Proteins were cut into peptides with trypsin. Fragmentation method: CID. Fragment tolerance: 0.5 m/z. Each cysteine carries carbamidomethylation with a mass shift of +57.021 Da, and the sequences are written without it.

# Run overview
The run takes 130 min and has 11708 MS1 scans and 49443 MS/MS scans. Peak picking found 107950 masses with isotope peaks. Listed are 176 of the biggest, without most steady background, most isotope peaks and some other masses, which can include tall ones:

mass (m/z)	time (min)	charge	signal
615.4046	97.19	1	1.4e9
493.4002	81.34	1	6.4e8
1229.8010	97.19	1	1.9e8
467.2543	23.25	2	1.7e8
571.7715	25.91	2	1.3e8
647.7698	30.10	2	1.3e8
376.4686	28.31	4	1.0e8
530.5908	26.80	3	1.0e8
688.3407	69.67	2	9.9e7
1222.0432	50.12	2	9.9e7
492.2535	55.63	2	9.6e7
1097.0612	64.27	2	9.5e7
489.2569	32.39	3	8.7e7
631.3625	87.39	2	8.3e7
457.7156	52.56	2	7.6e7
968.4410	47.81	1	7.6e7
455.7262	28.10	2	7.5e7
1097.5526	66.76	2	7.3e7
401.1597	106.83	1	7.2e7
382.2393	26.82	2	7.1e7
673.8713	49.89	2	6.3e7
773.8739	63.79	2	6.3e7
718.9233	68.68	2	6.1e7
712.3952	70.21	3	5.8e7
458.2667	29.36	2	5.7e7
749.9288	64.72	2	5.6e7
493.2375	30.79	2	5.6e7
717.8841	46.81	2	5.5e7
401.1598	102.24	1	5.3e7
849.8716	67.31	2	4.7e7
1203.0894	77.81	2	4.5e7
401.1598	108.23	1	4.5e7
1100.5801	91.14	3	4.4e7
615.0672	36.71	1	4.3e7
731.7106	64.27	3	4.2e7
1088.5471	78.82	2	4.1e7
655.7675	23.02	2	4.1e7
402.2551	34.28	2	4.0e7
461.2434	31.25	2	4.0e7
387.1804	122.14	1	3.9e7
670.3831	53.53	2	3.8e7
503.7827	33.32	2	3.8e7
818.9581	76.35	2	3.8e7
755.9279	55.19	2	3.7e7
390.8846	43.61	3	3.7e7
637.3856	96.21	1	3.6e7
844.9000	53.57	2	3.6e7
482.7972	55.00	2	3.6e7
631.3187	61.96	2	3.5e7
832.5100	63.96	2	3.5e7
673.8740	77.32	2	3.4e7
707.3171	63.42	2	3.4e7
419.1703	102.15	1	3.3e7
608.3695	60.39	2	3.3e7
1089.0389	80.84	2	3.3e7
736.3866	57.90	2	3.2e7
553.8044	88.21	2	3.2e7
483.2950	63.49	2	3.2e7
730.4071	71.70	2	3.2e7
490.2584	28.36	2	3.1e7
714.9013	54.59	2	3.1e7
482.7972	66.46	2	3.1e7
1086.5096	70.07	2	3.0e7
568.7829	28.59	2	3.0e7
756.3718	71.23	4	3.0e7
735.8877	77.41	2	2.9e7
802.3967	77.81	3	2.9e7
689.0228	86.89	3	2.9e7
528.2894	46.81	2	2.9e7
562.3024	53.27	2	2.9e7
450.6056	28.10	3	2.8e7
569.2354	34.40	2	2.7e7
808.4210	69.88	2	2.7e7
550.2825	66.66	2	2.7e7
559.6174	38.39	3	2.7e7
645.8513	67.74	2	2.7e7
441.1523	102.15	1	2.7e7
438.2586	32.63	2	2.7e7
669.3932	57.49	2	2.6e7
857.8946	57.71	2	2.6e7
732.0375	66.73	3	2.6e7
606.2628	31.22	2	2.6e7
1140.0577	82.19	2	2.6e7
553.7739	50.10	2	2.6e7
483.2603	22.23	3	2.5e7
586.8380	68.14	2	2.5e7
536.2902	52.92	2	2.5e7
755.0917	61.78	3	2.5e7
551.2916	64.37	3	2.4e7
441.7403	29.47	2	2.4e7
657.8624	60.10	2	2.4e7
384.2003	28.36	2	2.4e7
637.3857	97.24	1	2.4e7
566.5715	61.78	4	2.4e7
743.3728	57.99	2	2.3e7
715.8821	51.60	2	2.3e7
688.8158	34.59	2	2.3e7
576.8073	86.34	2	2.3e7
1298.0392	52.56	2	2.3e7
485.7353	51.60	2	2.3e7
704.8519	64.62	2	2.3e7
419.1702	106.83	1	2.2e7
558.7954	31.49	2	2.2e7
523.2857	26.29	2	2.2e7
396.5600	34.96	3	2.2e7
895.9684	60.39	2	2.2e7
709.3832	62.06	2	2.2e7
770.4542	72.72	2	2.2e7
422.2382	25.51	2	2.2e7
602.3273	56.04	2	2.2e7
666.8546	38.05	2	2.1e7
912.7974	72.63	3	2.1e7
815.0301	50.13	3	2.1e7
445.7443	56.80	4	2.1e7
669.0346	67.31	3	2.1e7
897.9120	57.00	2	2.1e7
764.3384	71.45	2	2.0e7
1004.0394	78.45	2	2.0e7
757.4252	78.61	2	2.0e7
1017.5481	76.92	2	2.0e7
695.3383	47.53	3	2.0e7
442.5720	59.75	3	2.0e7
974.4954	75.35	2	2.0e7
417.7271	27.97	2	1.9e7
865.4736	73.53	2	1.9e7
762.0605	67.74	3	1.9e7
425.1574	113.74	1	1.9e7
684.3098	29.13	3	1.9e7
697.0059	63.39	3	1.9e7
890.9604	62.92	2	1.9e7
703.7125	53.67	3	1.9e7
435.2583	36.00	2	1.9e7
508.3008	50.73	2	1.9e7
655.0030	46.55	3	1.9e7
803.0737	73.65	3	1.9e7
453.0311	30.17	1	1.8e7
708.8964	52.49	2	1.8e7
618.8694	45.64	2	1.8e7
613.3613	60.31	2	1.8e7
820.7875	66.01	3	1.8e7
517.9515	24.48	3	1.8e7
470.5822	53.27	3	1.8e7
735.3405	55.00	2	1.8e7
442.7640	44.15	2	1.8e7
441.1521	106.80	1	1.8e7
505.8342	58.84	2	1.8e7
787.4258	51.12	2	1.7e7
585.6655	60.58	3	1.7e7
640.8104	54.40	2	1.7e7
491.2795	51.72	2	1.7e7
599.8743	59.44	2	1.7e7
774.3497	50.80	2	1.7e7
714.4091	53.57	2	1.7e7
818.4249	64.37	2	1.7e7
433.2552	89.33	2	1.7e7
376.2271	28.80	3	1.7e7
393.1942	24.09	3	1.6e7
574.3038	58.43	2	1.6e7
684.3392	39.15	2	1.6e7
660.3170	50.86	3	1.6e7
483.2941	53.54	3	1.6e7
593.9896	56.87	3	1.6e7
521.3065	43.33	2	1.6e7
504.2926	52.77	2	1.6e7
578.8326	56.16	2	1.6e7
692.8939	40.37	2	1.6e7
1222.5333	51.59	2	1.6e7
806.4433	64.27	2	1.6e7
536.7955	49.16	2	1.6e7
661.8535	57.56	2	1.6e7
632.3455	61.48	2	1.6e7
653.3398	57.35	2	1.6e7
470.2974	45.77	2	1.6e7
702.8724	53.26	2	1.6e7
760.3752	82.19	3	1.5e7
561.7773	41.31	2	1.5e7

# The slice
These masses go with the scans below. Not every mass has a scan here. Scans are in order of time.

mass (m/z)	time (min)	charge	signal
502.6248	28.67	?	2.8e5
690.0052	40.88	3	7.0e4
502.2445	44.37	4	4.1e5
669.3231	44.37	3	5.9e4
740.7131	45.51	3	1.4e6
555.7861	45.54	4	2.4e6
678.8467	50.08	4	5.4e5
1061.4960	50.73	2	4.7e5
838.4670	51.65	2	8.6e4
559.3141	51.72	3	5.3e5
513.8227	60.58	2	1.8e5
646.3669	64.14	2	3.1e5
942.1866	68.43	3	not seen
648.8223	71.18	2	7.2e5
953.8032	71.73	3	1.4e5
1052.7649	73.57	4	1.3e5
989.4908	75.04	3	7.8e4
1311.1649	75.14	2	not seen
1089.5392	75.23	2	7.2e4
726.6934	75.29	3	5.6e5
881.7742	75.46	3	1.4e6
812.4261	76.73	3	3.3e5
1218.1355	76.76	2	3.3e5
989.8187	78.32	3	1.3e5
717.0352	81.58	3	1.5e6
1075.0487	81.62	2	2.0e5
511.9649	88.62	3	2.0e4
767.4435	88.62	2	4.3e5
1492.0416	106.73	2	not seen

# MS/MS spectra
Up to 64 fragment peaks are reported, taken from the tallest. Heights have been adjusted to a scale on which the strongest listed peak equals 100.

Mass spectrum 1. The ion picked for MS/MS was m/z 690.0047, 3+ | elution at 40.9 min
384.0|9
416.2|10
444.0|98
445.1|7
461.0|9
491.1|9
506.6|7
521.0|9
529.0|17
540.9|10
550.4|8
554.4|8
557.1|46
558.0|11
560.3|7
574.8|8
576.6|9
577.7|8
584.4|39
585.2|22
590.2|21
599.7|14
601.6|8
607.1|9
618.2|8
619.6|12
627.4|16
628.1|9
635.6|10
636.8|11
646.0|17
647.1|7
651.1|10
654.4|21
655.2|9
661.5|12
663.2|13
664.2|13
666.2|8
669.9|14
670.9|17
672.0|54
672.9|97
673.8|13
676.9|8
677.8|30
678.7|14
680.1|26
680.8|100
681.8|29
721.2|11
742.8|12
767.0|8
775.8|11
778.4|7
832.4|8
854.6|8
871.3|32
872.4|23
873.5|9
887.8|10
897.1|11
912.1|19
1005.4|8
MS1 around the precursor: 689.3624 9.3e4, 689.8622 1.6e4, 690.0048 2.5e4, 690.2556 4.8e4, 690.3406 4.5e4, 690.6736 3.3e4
Top hit: CDELVEHGASVGETPAAVVK (95%)
Peaks accounted for: {"416.2": "y4", "584.4": "y6", "628.1": "b12^2+", "742.8": "b14^2+", "767.0": "y16-18^2+", "832.4": "y17^2+", "854.6": "y9-17", "871.3": "y9", "872.4": "y9 isotope", "897.1": "y18^2+", "912.1": "b18^2+"}

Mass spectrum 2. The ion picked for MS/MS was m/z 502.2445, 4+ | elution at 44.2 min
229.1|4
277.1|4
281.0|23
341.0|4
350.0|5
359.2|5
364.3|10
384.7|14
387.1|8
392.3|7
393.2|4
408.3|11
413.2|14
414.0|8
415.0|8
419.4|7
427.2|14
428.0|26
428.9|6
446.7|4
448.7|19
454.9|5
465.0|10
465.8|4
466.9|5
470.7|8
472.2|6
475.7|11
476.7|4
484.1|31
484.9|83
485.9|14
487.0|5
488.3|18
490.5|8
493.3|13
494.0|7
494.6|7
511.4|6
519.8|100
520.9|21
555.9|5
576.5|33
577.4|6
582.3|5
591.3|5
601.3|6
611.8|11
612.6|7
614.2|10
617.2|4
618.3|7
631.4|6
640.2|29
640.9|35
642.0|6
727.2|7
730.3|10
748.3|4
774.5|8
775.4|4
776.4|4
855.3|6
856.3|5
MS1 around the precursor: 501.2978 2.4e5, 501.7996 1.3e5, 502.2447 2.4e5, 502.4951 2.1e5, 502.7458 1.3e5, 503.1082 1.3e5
Top hit: EHMSELGALAAAGFAHHEK (99%)
Peaks accounted for: {"364.3": "b6^2+", "384.7": "y11^3+ or y6^2+", "408.3": "y12^3+", "413.2": "y3", "427.2": "y13^3+", "428.0": "b8^2+", "448.7": "y8^2+", "465.0": "y14^3+", "484.1": "y9^2+", "484.9": "b9^2+", "519.8": "y10^2+", "555.9": "b11^2+", "576.5": "y11^2+", "591.3": "b12^2+", "611.8": "y12^2+", "614.2": "b5", "640.2": "y13^2+", "727.2": "b6", "855.3": "b8"}

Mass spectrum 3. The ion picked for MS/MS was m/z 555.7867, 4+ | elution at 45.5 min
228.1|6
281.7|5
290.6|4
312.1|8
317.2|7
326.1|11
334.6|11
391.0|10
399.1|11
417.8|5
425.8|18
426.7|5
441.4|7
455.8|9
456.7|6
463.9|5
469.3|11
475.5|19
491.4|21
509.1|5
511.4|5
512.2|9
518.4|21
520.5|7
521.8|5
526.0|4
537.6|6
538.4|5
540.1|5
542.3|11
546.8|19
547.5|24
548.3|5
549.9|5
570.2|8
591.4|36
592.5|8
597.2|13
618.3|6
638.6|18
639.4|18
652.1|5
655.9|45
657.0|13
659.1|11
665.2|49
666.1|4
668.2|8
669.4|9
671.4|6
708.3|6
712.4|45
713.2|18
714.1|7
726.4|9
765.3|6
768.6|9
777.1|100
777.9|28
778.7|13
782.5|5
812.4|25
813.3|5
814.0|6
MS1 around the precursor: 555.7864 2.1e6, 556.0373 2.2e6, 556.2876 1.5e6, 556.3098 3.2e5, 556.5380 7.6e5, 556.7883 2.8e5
Top hit: VKPSNAAELESLMGPEEYKK (99%)
Peaks accounted for: {"228.1": "b2", "425.8": "y7^2+", "455.8": "b9^2+", "475.5": "y12^3+", "491.4": "y8^2+", "518.4": "y13^3+", "520.5": "b10^2+", "591.4": "y10^2+", "597.2": "b6", "655.9": "y11^2+", "665.2": "y18^3+", "668.2": "b7", "712.4": "y12^2+", "777.1": "y13^2+", "812.4": "y14^2+"}

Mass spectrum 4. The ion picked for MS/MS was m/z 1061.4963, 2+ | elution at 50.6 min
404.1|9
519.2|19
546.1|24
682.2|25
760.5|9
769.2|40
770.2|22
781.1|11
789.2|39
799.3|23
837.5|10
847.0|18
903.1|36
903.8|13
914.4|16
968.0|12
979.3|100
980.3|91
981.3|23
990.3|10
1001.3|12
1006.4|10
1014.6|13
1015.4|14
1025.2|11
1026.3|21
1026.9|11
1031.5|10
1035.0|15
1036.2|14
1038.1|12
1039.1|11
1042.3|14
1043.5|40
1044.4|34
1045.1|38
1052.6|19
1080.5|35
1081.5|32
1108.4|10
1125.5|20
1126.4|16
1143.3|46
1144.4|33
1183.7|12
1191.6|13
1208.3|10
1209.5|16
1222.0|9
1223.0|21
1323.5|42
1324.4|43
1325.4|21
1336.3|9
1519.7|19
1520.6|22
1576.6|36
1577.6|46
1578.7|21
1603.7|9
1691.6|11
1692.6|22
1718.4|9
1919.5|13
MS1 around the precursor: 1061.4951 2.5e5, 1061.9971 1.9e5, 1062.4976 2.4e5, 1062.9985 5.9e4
Top hit: STEIDGPVDQTPLSYDAEGK (99%)
Peaks accounted for: {"404.1": "y4", "519.2": "y5", "546.1": "b5", "682.2": "y6 or b7-18", "760.5": "y14^2+", "769.2": "y7", "770.2": "y7 isotope", "789.2": "y15^2+", "799.3": "b8", "837.5": "y16-18^2+", "903.1": "y17^2+", "914.4": "b9", "979.3": "y9", "1042.3": "b10", "1052.6": "precursor-18^2+", "1080.5": "y10", "1143.3": "b11", "1144.4": "b11 isotope", "1323.5": "y12", "1324.4": "y12 isotope", "1519.7": "y14", "1520.6": "y14 isotope", "1576.6": "y15", "1603.7": "b15", "1691.6": "y16"}

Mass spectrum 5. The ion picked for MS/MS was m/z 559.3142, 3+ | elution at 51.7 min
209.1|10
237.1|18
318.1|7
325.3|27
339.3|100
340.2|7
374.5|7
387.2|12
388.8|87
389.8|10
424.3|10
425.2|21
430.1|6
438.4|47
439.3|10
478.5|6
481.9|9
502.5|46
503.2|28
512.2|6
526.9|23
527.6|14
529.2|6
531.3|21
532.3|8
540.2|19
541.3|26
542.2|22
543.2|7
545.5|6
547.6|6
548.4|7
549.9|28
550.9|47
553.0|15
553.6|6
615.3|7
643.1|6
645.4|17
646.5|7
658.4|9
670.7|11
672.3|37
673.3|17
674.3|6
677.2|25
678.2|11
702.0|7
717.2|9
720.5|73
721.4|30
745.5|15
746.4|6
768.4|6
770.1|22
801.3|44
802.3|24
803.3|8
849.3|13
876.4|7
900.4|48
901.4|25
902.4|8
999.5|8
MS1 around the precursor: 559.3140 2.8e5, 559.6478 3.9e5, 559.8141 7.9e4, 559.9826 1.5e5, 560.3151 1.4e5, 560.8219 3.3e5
Top hit: HVVFGHVVEGLDIVR (99%)
Peaks accounted for: {"209.1": "a2", "237.1": "b2", "318.1": "b3-18", "339.3": "b6^2+", "387.2": "y3", "388.8": "b7^2+", "438.4": "b8^2+", "502.5": "b9^2+", "512.2": "a5", "531.3": "b10^2+", "540.2": "b5", "615.3": "y5", "645.4": "b12^2+", "670.7": "y12^2+", "672.3": "y6", "673.3": "y6 isotope", "677.2": "b6", "678.2": "b6 isotope", "702.0": "b13^2+", "720.5": "y13^2+", "770.1": "y14^2+", "801.3": "y7", "802.3": "y7 isotope", "900.4": "y8", "901.4": "y8 isotope", "999.5": "y9"}

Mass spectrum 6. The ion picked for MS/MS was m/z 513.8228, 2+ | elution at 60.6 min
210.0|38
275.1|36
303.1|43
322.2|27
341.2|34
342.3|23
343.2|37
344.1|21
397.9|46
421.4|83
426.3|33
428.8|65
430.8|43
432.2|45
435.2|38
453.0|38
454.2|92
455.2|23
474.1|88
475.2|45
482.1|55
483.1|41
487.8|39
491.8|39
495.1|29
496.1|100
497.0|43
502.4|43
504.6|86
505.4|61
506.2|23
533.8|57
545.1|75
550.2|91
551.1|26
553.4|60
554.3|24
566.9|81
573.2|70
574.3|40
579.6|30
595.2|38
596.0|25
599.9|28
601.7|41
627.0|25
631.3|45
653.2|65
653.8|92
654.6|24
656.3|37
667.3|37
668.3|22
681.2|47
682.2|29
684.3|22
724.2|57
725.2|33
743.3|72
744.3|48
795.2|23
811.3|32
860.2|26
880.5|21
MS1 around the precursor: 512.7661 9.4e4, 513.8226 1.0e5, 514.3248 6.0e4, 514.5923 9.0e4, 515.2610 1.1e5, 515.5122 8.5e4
Top hit: LGLGLVMPVK (99%)
Peaks accounted for: {"341.2": "b4", "343.2": "y3", "428.8": "y8^2+", "454.2": "b5", "455.2": "b5 isotope", "474.1": "y4", "504.6": "precursor-18^2+", "553.4": "b6", "554.3": "b6 isotope", "573.2": "y5", "684.3": "b7", "743.3": "y7", "880.5": "b9"}

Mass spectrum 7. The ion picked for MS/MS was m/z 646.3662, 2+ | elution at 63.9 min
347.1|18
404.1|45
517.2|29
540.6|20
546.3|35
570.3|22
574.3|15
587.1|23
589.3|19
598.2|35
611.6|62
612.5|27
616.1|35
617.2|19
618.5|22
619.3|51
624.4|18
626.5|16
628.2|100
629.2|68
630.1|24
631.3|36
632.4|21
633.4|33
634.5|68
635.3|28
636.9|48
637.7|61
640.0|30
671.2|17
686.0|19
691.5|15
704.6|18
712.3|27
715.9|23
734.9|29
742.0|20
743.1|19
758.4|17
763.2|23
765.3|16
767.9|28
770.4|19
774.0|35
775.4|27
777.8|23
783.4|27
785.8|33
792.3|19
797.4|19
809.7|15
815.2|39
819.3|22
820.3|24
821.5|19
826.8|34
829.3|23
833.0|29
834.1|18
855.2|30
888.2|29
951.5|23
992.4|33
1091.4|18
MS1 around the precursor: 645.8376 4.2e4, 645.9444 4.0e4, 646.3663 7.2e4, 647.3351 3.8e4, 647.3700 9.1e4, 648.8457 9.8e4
Top hit: AEVYAQILGSLK (99%)
Peaks accounted for: {"347.1": "y3", "404.1": "y4", "517.2": "y5", "546.3": "y10^2+", "636.9": "precursor-18^2+", "758.4": "y7", "775.4": "b7", "829.3": "y8", "888.2": "b8", "992.4": "y9", "1091.4": "y10"}

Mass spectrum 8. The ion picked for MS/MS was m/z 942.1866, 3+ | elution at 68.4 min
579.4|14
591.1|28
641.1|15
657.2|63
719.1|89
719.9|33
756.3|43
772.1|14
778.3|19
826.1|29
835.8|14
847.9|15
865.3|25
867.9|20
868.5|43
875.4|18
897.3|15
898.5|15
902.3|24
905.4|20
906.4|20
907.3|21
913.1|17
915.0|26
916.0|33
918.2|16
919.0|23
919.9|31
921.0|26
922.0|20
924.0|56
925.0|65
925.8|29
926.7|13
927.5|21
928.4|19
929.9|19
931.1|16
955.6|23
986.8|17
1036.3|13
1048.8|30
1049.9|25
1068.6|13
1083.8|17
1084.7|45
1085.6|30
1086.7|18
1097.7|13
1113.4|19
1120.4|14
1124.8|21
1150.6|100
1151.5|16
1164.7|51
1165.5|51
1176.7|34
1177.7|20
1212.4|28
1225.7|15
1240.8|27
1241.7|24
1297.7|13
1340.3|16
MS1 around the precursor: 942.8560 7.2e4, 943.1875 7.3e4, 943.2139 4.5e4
Top hit: CALQNAASVAGMVLTTQAIVVEKPKPK (90%)
Peaks accounted for: {"579.4": "y5-18", "826.1": "y15^2+", "919.9": "y17^2+", "955.6": "y18^2+", "1048.8": "y20^2+", "1176.7": "y23^2+", "1240.8": "y24^2+"}

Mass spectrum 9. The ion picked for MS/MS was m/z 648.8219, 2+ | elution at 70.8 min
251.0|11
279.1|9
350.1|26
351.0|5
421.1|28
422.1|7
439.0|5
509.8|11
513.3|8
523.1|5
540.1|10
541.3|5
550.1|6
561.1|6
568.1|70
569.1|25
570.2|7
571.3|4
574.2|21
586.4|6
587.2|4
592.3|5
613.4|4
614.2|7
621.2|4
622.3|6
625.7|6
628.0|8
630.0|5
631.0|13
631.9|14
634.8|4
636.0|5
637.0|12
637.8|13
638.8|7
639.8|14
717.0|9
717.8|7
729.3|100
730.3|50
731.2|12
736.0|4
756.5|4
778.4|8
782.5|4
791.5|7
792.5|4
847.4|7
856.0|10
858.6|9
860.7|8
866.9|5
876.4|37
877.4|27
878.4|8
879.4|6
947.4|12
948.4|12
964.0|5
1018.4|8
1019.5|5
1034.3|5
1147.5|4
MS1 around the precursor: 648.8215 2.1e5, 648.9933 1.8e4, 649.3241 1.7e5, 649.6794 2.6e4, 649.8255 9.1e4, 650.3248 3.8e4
Top hit: DYAAFPASWLR (99%)
Peaks accounted for: {"251.0": "a2", "279.1": "b2", "350.1": "b3", "351.0": "b3 isotope", "421.1": "b4", "422.1": "b4 isotope", "509.8": "y9^2+", "550.1": "b5-18", "561.1": "y4", "568.1": "b5", "569.1": "b5 isotope", "614.2": "y5-18", "639.8": "precursor-18^2+", "729.3": "y6", "730.3": "y6 isotope", "876.4": "y7", "947.4": "y8", "1018.4": "y9", "1019.5": "y9 isotope"}

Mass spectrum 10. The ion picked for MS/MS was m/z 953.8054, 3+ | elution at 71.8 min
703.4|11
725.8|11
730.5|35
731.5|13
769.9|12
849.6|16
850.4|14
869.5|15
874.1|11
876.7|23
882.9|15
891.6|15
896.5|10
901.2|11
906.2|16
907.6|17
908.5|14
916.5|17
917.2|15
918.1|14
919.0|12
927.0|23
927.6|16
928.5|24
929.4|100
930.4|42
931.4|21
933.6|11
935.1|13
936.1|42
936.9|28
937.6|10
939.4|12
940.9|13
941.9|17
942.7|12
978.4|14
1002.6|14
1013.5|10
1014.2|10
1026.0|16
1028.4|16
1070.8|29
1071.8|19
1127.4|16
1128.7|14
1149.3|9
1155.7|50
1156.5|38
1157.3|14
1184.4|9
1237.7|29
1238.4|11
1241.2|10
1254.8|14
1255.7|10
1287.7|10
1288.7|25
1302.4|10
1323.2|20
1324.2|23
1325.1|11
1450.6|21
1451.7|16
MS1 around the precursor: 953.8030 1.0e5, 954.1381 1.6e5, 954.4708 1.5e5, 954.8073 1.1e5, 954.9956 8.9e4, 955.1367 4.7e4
Top hit: TLATYGINAVCTHLGCVVPWNAAENK (90%)
Peaks accounted for: {"916.5": "b17^2+", "928.5": "y16^2+", "929.4": "y8", "930.4": "y8 isotope", "1013.5": "y18^2+", "1028.4": "y9", "1070.8": "y19^2+", "1127.4": "y10 or y20^2+", "1155.7": "y21^2+", "1287.7": "y11 or y23^2+", "1323.2": "y24^2+"}

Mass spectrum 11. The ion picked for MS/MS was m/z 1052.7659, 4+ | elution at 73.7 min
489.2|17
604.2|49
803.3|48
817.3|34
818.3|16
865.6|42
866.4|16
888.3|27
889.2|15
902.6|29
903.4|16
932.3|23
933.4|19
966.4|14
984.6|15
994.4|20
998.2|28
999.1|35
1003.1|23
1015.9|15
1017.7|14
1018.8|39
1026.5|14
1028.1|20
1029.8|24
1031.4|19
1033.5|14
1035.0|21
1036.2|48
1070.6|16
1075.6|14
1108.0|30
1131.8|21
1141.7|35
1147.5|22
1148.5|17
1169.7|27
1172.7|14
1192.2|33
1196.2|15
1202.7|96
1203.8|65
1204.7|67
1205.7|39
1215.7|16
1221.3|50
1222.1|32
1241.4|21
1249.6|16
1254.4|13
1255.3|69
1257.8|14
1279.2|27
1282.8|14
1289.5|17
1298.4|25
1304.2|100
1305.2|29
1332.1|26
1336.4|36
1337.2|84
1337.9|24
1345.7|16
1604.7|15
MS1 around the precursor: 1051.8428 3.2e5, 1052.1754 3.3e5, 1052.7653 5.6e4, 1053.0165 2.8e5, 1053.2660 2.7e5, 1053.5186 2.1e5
Top hit: SIVFTSDYAAVSAEPISNPHHYQPYGDIFIANVDGSGIR (90%)
Peaks accounted for: {"489.2": "y5", "604.2": "y6", "817.3": "y8", "818.3": "y8 isotope", "888.3": "y9", "889.2": "y9 isotope", "984.6": "b9 or y10-17", "1018.8": "y28^3+", "1035.0": "b20-18^2+", "1108.0": "b30^3+", "1169.7": "y21-18^2+ or b32^3+", "1192.2": "y33^3+", "1202.7": "b33^3+", "1221.3": "y34^3+", "1241.4": "b12", "1279.2": "y23^2+"}

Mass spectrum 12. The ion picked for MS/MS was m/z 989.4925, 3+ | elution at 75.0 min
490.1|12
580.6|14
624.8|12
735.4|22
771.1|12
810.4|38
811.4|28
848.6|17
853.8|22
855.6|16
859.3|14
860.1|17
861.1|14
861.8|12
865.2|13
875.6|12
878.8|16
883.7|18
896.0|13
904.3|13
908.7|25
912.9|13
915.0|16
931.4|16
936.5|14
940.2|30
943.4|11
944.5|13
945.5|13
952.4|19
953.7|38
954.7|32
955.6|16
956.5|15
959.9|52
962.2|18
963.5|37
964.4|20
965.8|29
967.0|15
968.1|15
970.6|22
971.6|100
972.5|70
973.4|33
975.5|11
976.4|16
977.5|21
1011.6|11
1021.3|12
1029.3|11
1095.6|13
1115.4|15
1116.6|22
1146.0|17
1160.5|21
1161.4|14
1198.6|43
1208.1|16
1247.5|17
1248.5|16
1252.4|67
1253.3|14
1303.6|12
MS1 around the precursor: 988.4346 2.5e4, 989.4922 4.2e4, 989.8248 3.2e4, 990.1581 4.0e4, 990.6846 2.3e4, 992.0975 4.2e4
Top hit: APNGDAWVETTTGQQYSPSQIGAFVLTK (90%)
Peaks accounted for: {"735.4": "y7", "912.9": "y17^2+", "940.2": "b9", "952.4": "b18^2+", "963.5": "y18^2+", "976.4": "y9", "1116.6": "b21^2+", "1160.5": "y11", "1161.4": "y11 isotope", "1247.5": "y12", "1248.5": "y12 isotope", "1303.6": "b25^2+"}

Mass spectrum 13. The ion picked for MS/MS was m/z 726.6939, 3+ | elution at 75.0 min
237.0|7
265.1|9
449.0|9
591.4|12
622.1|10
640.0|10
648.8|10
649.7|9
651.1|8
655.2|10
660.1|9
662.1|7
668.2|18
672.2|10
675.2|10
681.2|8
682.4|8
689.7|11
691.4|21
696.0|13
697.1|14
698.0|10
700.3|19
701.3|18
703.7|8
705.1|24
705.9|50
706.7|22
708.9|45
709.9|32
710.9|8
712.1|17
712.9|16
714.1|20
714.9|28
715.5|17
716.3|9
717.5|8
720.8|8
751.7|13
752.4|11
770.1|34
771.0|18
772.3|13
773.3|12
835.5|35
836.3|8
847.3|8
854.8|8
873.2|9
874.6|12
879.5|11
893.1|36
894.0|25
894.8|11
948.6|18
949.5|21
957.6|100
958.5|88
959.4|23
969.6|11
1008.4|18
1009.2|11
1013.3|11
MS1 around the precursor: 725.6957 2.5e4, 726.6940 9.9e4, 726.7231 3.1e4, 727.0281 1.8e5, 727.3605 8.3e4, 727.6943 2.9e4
Top hit: YTEDMELDDAVHTAILTLK (99%)
Peaks accounted for: {"237.0": "a2", "265.1": "b2", "449.0": "y8^2+", "591.4": "y11^2+", "648.8": "y12^2+", "705.9": "y13^2+", "720.8": "precursor-18^3+", "770.1": "y14^2+", "835.5": "y15^2+", "879.5": "y8-17", "893.1": "y16^2+", "957.6": "y17^2+"}

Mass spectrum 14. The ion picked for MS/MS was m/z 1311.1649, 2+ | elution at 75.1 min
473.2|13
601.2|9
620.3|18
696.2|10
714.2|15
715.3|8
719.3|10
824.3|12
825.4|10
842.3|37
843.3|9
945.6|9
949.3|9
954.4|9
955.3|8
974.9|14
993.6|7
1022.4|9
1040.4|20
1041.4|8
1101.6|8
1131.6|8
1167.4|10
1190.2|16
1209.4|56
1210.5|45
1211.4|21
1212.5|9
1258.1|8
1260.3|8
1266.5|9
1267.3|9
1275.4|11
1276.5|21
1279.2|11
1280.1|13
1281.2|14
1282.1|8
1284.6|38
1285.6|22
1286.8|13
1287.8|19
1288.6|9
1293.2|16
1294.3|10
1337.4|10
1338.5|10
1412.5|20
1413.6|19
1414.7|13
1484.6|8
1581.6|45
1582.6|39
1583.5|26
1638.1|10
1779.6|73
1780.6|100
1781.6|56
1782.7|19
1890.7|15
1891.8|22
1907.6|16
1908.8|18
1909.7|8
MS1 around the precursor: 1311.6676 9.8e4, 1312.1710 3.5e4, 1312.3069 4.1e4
Top hit: IETQEIQPTPFQPYTEVFGIQR (99%)
Peaks accounted for: {"473.2": "y4", "601.2": "b5", "620.3": "y5", "696.2": "b6-18", "714.2": "b6", "715.3": "b6 isotope", "719.3": "y6", "824.3": "b7-18", "842.3": "b7", "843.3": "b7 isotope", "949.3": "y8", "954.4": "y16^2+", "1022.4": "b9-18", "1040.4": "b9", "1041.4": "b9 isotope", "1190.2": "y20^2+", "1209.4": "y10", "1210.5": "y10 isotope", "1266.5": "b11-18", "1267.3": "b11-18 isotope", "1284.6": "b11", "1285.6": "b11 isotope", "1337.4": "y11", "1338.5": "y11 isotope", "1412.5": "b12", "1413.6": "b12 isotope", "1484.6": "y12", "1581.6": "y13", "1582.6": "y13 isotope", "1779.6": "y15", "1780.6": "y15 isotope", "1890.7": "y16-17", "1891.8": "y16-17 isotope", "1907.6": "y16", "1908.8": "y16 isotope"}

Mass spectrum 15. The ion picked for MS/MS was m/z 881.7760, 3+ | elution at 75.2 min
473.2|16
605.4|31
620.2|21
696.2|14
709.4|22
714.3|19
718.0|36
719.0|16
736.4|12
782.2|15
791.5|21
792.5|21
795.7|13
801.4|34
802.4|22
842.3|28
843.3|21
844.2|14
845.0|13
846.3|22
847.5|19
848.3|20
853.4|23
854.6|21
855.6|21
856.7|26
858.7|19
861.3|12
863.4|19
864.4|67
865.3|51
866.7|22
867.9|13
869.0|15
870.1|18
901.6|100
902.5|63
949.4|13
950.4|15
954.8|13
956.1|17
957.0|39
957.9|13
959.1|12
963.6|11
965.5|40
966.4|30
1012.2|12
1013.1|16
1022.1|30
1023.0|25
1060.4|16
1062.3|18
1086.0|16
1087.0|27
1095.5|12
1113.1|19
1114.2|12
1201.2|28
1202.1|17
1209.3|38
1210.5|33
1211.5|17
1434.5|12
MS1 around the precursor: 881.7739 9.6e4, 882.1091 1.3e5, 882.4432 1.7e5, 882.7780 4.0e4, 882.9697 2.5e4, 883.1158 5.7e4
Top hit: no confident match

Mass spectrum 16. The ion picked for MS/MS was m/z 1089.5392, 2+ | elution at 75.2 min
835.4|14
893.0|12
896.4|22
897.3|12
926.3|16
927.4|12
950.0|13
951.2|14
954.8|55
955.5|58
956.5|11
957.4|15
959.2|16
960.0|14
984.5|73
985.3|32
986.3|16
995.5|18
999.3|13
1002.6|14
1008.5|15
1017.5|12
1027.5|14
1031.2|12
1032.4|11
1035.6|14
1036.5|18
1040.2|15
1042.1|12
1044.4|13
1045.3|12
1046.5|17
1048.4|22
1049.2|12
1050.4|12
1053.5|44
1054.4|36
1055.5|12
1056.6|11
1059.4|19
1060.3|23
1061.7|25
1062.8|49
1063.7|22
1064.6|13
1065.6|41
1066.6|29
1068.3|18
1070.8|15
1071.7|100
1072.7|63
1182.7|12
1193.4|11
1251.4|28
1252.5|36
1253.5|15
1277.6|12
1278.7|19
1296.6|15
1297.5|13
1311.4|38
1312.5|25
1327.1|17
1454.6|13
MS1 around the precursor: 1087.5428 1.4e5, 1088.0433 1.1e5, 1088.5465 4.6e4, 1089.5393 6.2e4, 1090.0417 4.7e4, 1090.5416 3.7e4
Top hit: YTEDMELDDAVHTAILTLK (90%)
Peaks accounted for: {"893.0": "y16^2+", "896.4": "y8", "897.3": "y8 isotope", "995.5": "y9", "1296.6": "y12", "1297.5": "y12 isotope"}

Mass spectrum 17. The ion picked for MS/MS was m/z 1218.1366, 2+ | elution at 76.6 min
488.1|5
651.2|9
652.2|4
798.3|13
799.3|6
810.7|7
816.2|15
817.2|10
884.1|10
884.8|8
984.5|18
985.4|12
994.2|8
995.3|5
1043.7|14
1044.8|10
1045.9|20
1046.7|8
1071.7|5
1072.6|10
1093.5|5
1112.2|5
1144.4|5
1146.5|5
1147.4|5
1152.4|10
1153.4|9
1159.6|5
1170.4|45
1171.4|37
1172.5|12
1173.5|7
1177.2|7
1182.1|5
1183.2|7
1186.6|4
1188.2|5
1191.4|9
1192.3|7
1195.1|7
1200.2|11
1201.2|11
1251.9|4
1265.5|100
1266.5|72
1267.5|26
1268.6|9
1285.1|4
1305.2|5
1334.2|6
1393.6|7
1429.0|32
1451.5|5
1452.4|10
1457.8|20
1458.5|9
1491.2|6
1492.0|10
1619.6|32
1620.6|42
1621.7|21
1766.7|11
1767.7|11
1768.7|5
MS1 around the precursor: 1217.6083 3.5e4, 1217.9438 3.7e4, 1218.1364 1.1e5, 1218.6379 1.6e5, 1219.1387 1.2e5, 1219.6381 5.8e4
Top hit: SYVVGYFPEQPPSPGSGLLSVVR (90%)
Peaks accounted for: {"488.1": "b5-18", "651.2": "b6-18", "652.2": "b6-18 isotope", "798.3": "b7-18", "799.3": "b7-18 isotope", "816.2": "b7", "817.2": "b7 isotope", "884.1": "y17^2+", "984.5": "y10", "985.4": "y10 isotope", "994.2": "y19^2+", "1043.7": "y20^2+", "1152.4": "b10-18", "1170.4": "b10", "1171.4": "b10 isotope", "1265.5": "y13", "1266.5": "y13 isotope", "1393.6": "y14", "1451.5": "b13", "1619.6": "y16", "1766.7": "y17", "1767.7": "y17 isotope"}

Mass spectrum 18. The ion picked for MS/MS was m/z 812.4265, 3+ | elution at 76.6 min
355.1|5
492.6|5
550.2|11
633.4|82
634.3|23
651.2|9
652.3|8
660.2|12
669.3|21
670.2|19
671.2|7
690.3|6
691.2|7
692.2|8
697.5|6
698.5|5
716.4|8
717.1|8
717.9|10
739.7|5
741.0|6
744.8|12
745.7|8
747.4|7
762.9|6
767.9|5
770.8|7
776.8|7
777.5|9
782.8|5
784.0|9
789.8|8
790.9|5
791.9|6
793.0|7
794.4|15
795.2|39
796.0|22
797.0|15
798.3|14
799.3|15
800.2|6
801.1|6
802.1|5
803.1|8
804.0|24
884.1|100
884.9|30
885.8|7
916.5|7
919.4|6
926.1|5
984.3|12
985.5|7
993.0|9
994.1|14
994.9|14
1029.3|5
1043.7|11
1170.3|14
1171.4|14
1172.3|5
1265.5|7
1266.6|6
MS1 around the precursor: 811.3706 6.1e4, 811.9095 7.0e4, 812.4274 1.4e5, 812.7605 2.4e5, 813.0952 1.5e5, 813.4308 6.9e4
The same neutral mass as scan 17, at another charge and at about the same time. Recurring here: that scan's b10, y10, y13, y17^2+, y19^2+ and y20^2+.
Top hit: SYVVGYFPEQPPSPGSGLLSVVR (90%)
Peaks accounted for: {"355.1": "y3-18", "492.6": "y10^2+", "633.4": "y13^2+", "651.2": "b6-18", "669.3": "b6 or y6-17", "697.5": "y14^2+", "717.1": "b13-18^2+", "794.4": "b15-18^2+", "798.3": "b7-18", "803.1": "b15^2+", "884.1": "y17^2+", "984.3": "y10", "994.1": "y19^2+", "1043.7": "y20^2+", "1170.3": "b10", "1265.5": "y13", "1266.6": "y13 isotope"}

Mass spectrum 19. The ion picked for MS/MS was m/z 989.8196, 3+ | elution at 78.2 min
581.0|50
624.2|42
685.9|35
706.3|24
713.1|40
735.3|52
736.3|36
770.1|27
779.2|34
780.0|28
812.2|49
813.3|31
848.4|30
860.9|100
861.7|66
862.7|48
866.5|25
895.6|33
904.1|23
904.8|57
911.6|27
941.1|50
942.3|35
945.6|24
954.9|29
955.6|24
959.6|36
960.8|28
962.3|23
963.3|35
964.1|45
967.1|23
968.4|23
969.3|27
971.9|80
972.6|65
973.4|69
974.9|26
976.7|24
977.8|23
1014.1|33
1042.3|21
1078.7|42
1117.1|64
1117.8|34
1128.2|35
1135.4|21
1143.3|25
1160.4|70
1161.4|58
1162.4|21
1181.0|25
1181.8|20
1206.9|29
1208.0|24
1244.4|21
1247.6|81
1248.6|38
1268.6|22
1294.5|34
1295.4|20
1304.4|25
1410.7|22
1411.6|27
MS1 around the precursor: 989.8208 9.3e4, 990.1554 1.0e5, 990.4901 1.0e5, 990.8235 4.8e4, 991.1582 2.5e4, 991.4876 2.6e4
Compared with scan 12, the neutral mass is about 0.98 Da heavier. Recurring here: that scan's y7, y11, y12 and y18^2+.
Top hit: APN[+0.9840]GDAWVETTTGQQYSPSQIGAFVLTK (80%)
Peaks accounted for: {"624.2": "y12^2+", "706.3": "b14-18^2+ or y13^2+", "713.1": "b7", "735.3": "y7", "770.1": "y14^2+ or b15-18^2+", "779.2": "b15^2+", "812.2": "b8", "813.3": "b8 isotope", "848.4": "y8", "860.9": "b16^2+", "904.8": "b17^2+", "963.3": "y18^2+", "1014.1": "y19^2+", "1042.3": "b10", "1078.7": "y20^2+", "1117.1": "b21^2+", "1128.2": "y21^2+", "1143.3": "b11", "1160.4": "y11", "1161.4": "y11 isotope", "1181.0": "b23^2+", "1244.4": "b12", "1247.6": "y12", "1248.6": "y12 isotope", "1410.7": "y13", "1411.6": "b27^2+ or b14-18"}

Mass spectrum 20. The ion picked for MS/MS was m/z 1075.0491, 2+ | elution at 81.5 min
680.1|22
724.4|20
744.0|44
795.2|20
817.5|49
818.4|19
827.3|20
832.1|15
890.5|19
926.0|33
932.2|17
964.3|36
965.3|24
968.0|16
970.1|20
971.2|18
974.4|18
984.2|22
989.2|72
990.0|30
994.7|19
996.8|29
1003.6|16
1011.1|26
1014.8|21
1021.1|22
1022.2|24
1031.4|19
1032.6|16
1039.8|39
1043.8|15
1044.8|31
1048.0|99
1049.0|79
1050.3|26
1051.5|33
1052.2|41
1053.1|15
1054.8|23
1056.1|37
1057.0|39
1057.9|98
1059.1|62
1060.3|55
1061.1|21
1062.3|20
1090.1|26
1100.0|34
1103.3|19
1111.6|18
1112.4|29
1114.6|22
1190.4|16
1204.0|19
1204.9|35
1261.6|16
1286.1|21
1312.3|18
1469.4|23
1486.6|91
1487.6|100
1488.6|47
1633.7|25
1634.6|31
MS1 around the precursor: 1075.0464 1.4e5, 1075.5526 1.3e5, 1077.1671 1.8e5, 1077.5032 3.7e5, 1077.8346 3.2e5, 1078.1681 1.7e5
Top hit: GDIMVFPQALLHFQFNSGK (99%)
Peaks accounted for: {"680.1": "y6", "744.0": "y13^2+", "817.5": "y14^2+", "827.3": "y7", "964.3": "y8", "965.3": "y8 isotope", "989.2": "y17^2+", "1261.6": "y11", "1486.6": "y13", "1487.6": "y13 isotope", "1633.7": "y14"}

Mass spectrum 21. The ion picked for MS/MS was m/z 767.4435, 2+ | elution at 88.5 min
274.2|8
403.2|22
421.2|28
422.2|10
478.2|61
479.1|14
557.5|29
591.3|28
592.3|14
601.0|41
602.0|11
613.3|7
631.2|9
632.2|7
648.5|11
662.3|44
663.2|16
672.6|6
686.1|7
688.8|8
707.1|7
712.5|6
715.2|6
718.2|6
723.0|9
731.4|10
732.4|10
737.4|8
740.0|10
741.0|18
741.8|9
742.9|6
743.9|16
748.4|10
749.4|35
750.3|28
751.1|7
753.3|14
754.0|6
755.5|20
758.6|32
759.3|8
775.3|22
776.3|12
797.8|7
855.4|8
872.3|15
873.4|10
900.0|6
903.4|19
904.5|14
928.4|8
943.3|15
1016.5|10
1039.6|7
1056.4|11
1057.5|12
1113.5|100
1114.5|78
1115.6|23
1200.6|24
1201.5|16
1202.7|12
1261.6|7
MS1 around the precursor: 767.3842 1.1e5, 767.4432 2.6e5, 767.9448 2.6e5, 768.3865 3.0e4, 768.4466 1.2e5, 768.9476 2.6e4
Top hit: YGLSPIQLALGFVR (99%)
Peaks accounted for: {"274.2": "y2", "403.2": "y3-18 or b4-18", "421.2": "y3 or b4", "478.2": "y4", "479.1": "y4 isotope", "557.5": "y10^2+", "591.3": "y5", "592.3": "y5 isotope", "601.0": "y11^2+", "613.3": "b6-18", "631.2": "b6", "662.3": "y6", "663.2": "y6 isotope", "758.6": "precursor-18^2+", "759.3": "b7", "775.3": "y7", "776.3": "y7 isotope", "855.4": "b8-17", "872.3": "b8", "873.4": "b8 isotope", "903.4": "y8", "904.5": "y8 isotope", "943.3": "b9", "1016.5": "y9", "1039.6": "b10-17", "1056.4": "b10", "1113.5": "y10 or b11", "1200.6": "y11", "1201.5": "y11 isotope"}

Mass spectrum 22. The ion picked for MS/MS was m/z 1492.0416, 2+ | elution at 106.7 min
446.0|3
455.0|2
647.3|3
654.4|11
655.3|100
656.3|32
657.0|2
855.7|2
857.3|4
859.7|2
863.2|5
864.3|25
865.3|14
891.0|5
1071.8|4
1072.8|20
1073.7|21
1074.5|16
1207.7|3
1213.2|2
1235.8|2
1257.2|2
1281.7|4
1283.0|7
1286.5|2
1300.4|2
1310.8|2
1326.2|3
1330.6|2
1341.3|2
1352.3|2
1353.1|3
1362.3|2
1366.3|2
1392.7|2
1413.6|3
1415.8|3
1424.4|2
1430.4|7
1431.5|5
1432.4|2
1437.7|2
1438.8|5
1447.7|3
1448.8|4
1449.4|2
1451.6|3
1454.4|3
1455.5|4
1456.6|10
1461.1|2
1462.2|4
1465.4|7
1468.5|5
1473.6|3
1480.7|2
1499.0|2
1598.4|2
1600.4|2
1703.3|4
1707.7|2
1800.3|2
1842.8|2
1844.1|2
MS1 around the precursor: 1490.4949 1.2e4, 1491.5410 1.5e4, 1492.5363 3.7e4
Top hit: unknown

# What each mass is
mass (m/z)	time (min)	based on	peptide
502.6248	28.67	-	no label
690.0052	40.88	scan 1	CDELVEHGASVGETPAAVVK
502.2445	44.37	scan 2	EHMSELGALAAAGFAHHEK
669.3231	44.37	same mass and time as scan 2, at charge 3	EHMSELGALAAAGFAHHEK
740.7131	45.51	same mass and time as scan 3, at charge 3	VKPSNAAELESLMGPEEYKK
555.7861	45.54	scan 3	VKPSNAAELESLMGPEEYKK
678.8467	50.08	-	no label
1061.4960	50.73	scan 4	STEIDGPVDQTPLSYDAEGK
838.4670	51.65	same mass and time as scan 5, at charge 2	HVVFGHVVEGLDIVR
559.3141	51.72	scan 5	HVVFGHVVEGLDIVR
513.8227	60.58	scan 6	LGLGLVMPVK
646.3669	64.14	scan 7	AEVYAQILGSLK
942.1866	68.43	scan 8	CALQNAASVAGMVLTTQAIVVEKPKPK
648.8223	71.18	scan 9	DYAAFPASWLR
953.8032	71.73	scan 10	TLATYGINAVCTHLGCVVPWNAAENK
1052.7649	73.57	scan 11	SIVFTSDYAAVSAEPISNPHHYQPYGDIFIANVDGSGIR
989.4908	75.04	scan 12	APNGDAWVETTTGQQYSPSQIGAFVLTK
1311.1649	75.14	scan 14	IETQEIQPTPFQPYTEVFGIQR
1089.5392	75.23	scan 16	YTEDMELDDAVHTAILTLK
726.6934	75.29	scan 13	YTEDMELDDAVHTAILTLK
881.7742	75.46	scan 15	no label
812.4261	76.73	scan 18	SYVVGYFPEQPPSPGSGLLSVVR
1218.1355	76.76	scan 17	SYVVGYFPEQPPSPGSGLLSVVR
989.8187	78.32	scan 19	APN[+0.9840]GDAWVETTTGQQYSPSQIGAFVLTK (uncertain)
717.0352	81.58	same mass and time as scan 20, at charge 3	GDIMVFPQALLHFQFNSGK
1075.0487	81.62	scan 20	GDIMVFPQALLHFQFNSGK
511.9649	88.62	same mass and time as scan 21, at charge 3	YGLSPIQLALGFVR
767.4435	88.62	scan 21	YGLSPIQLALGFVR
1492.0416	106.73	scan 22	no label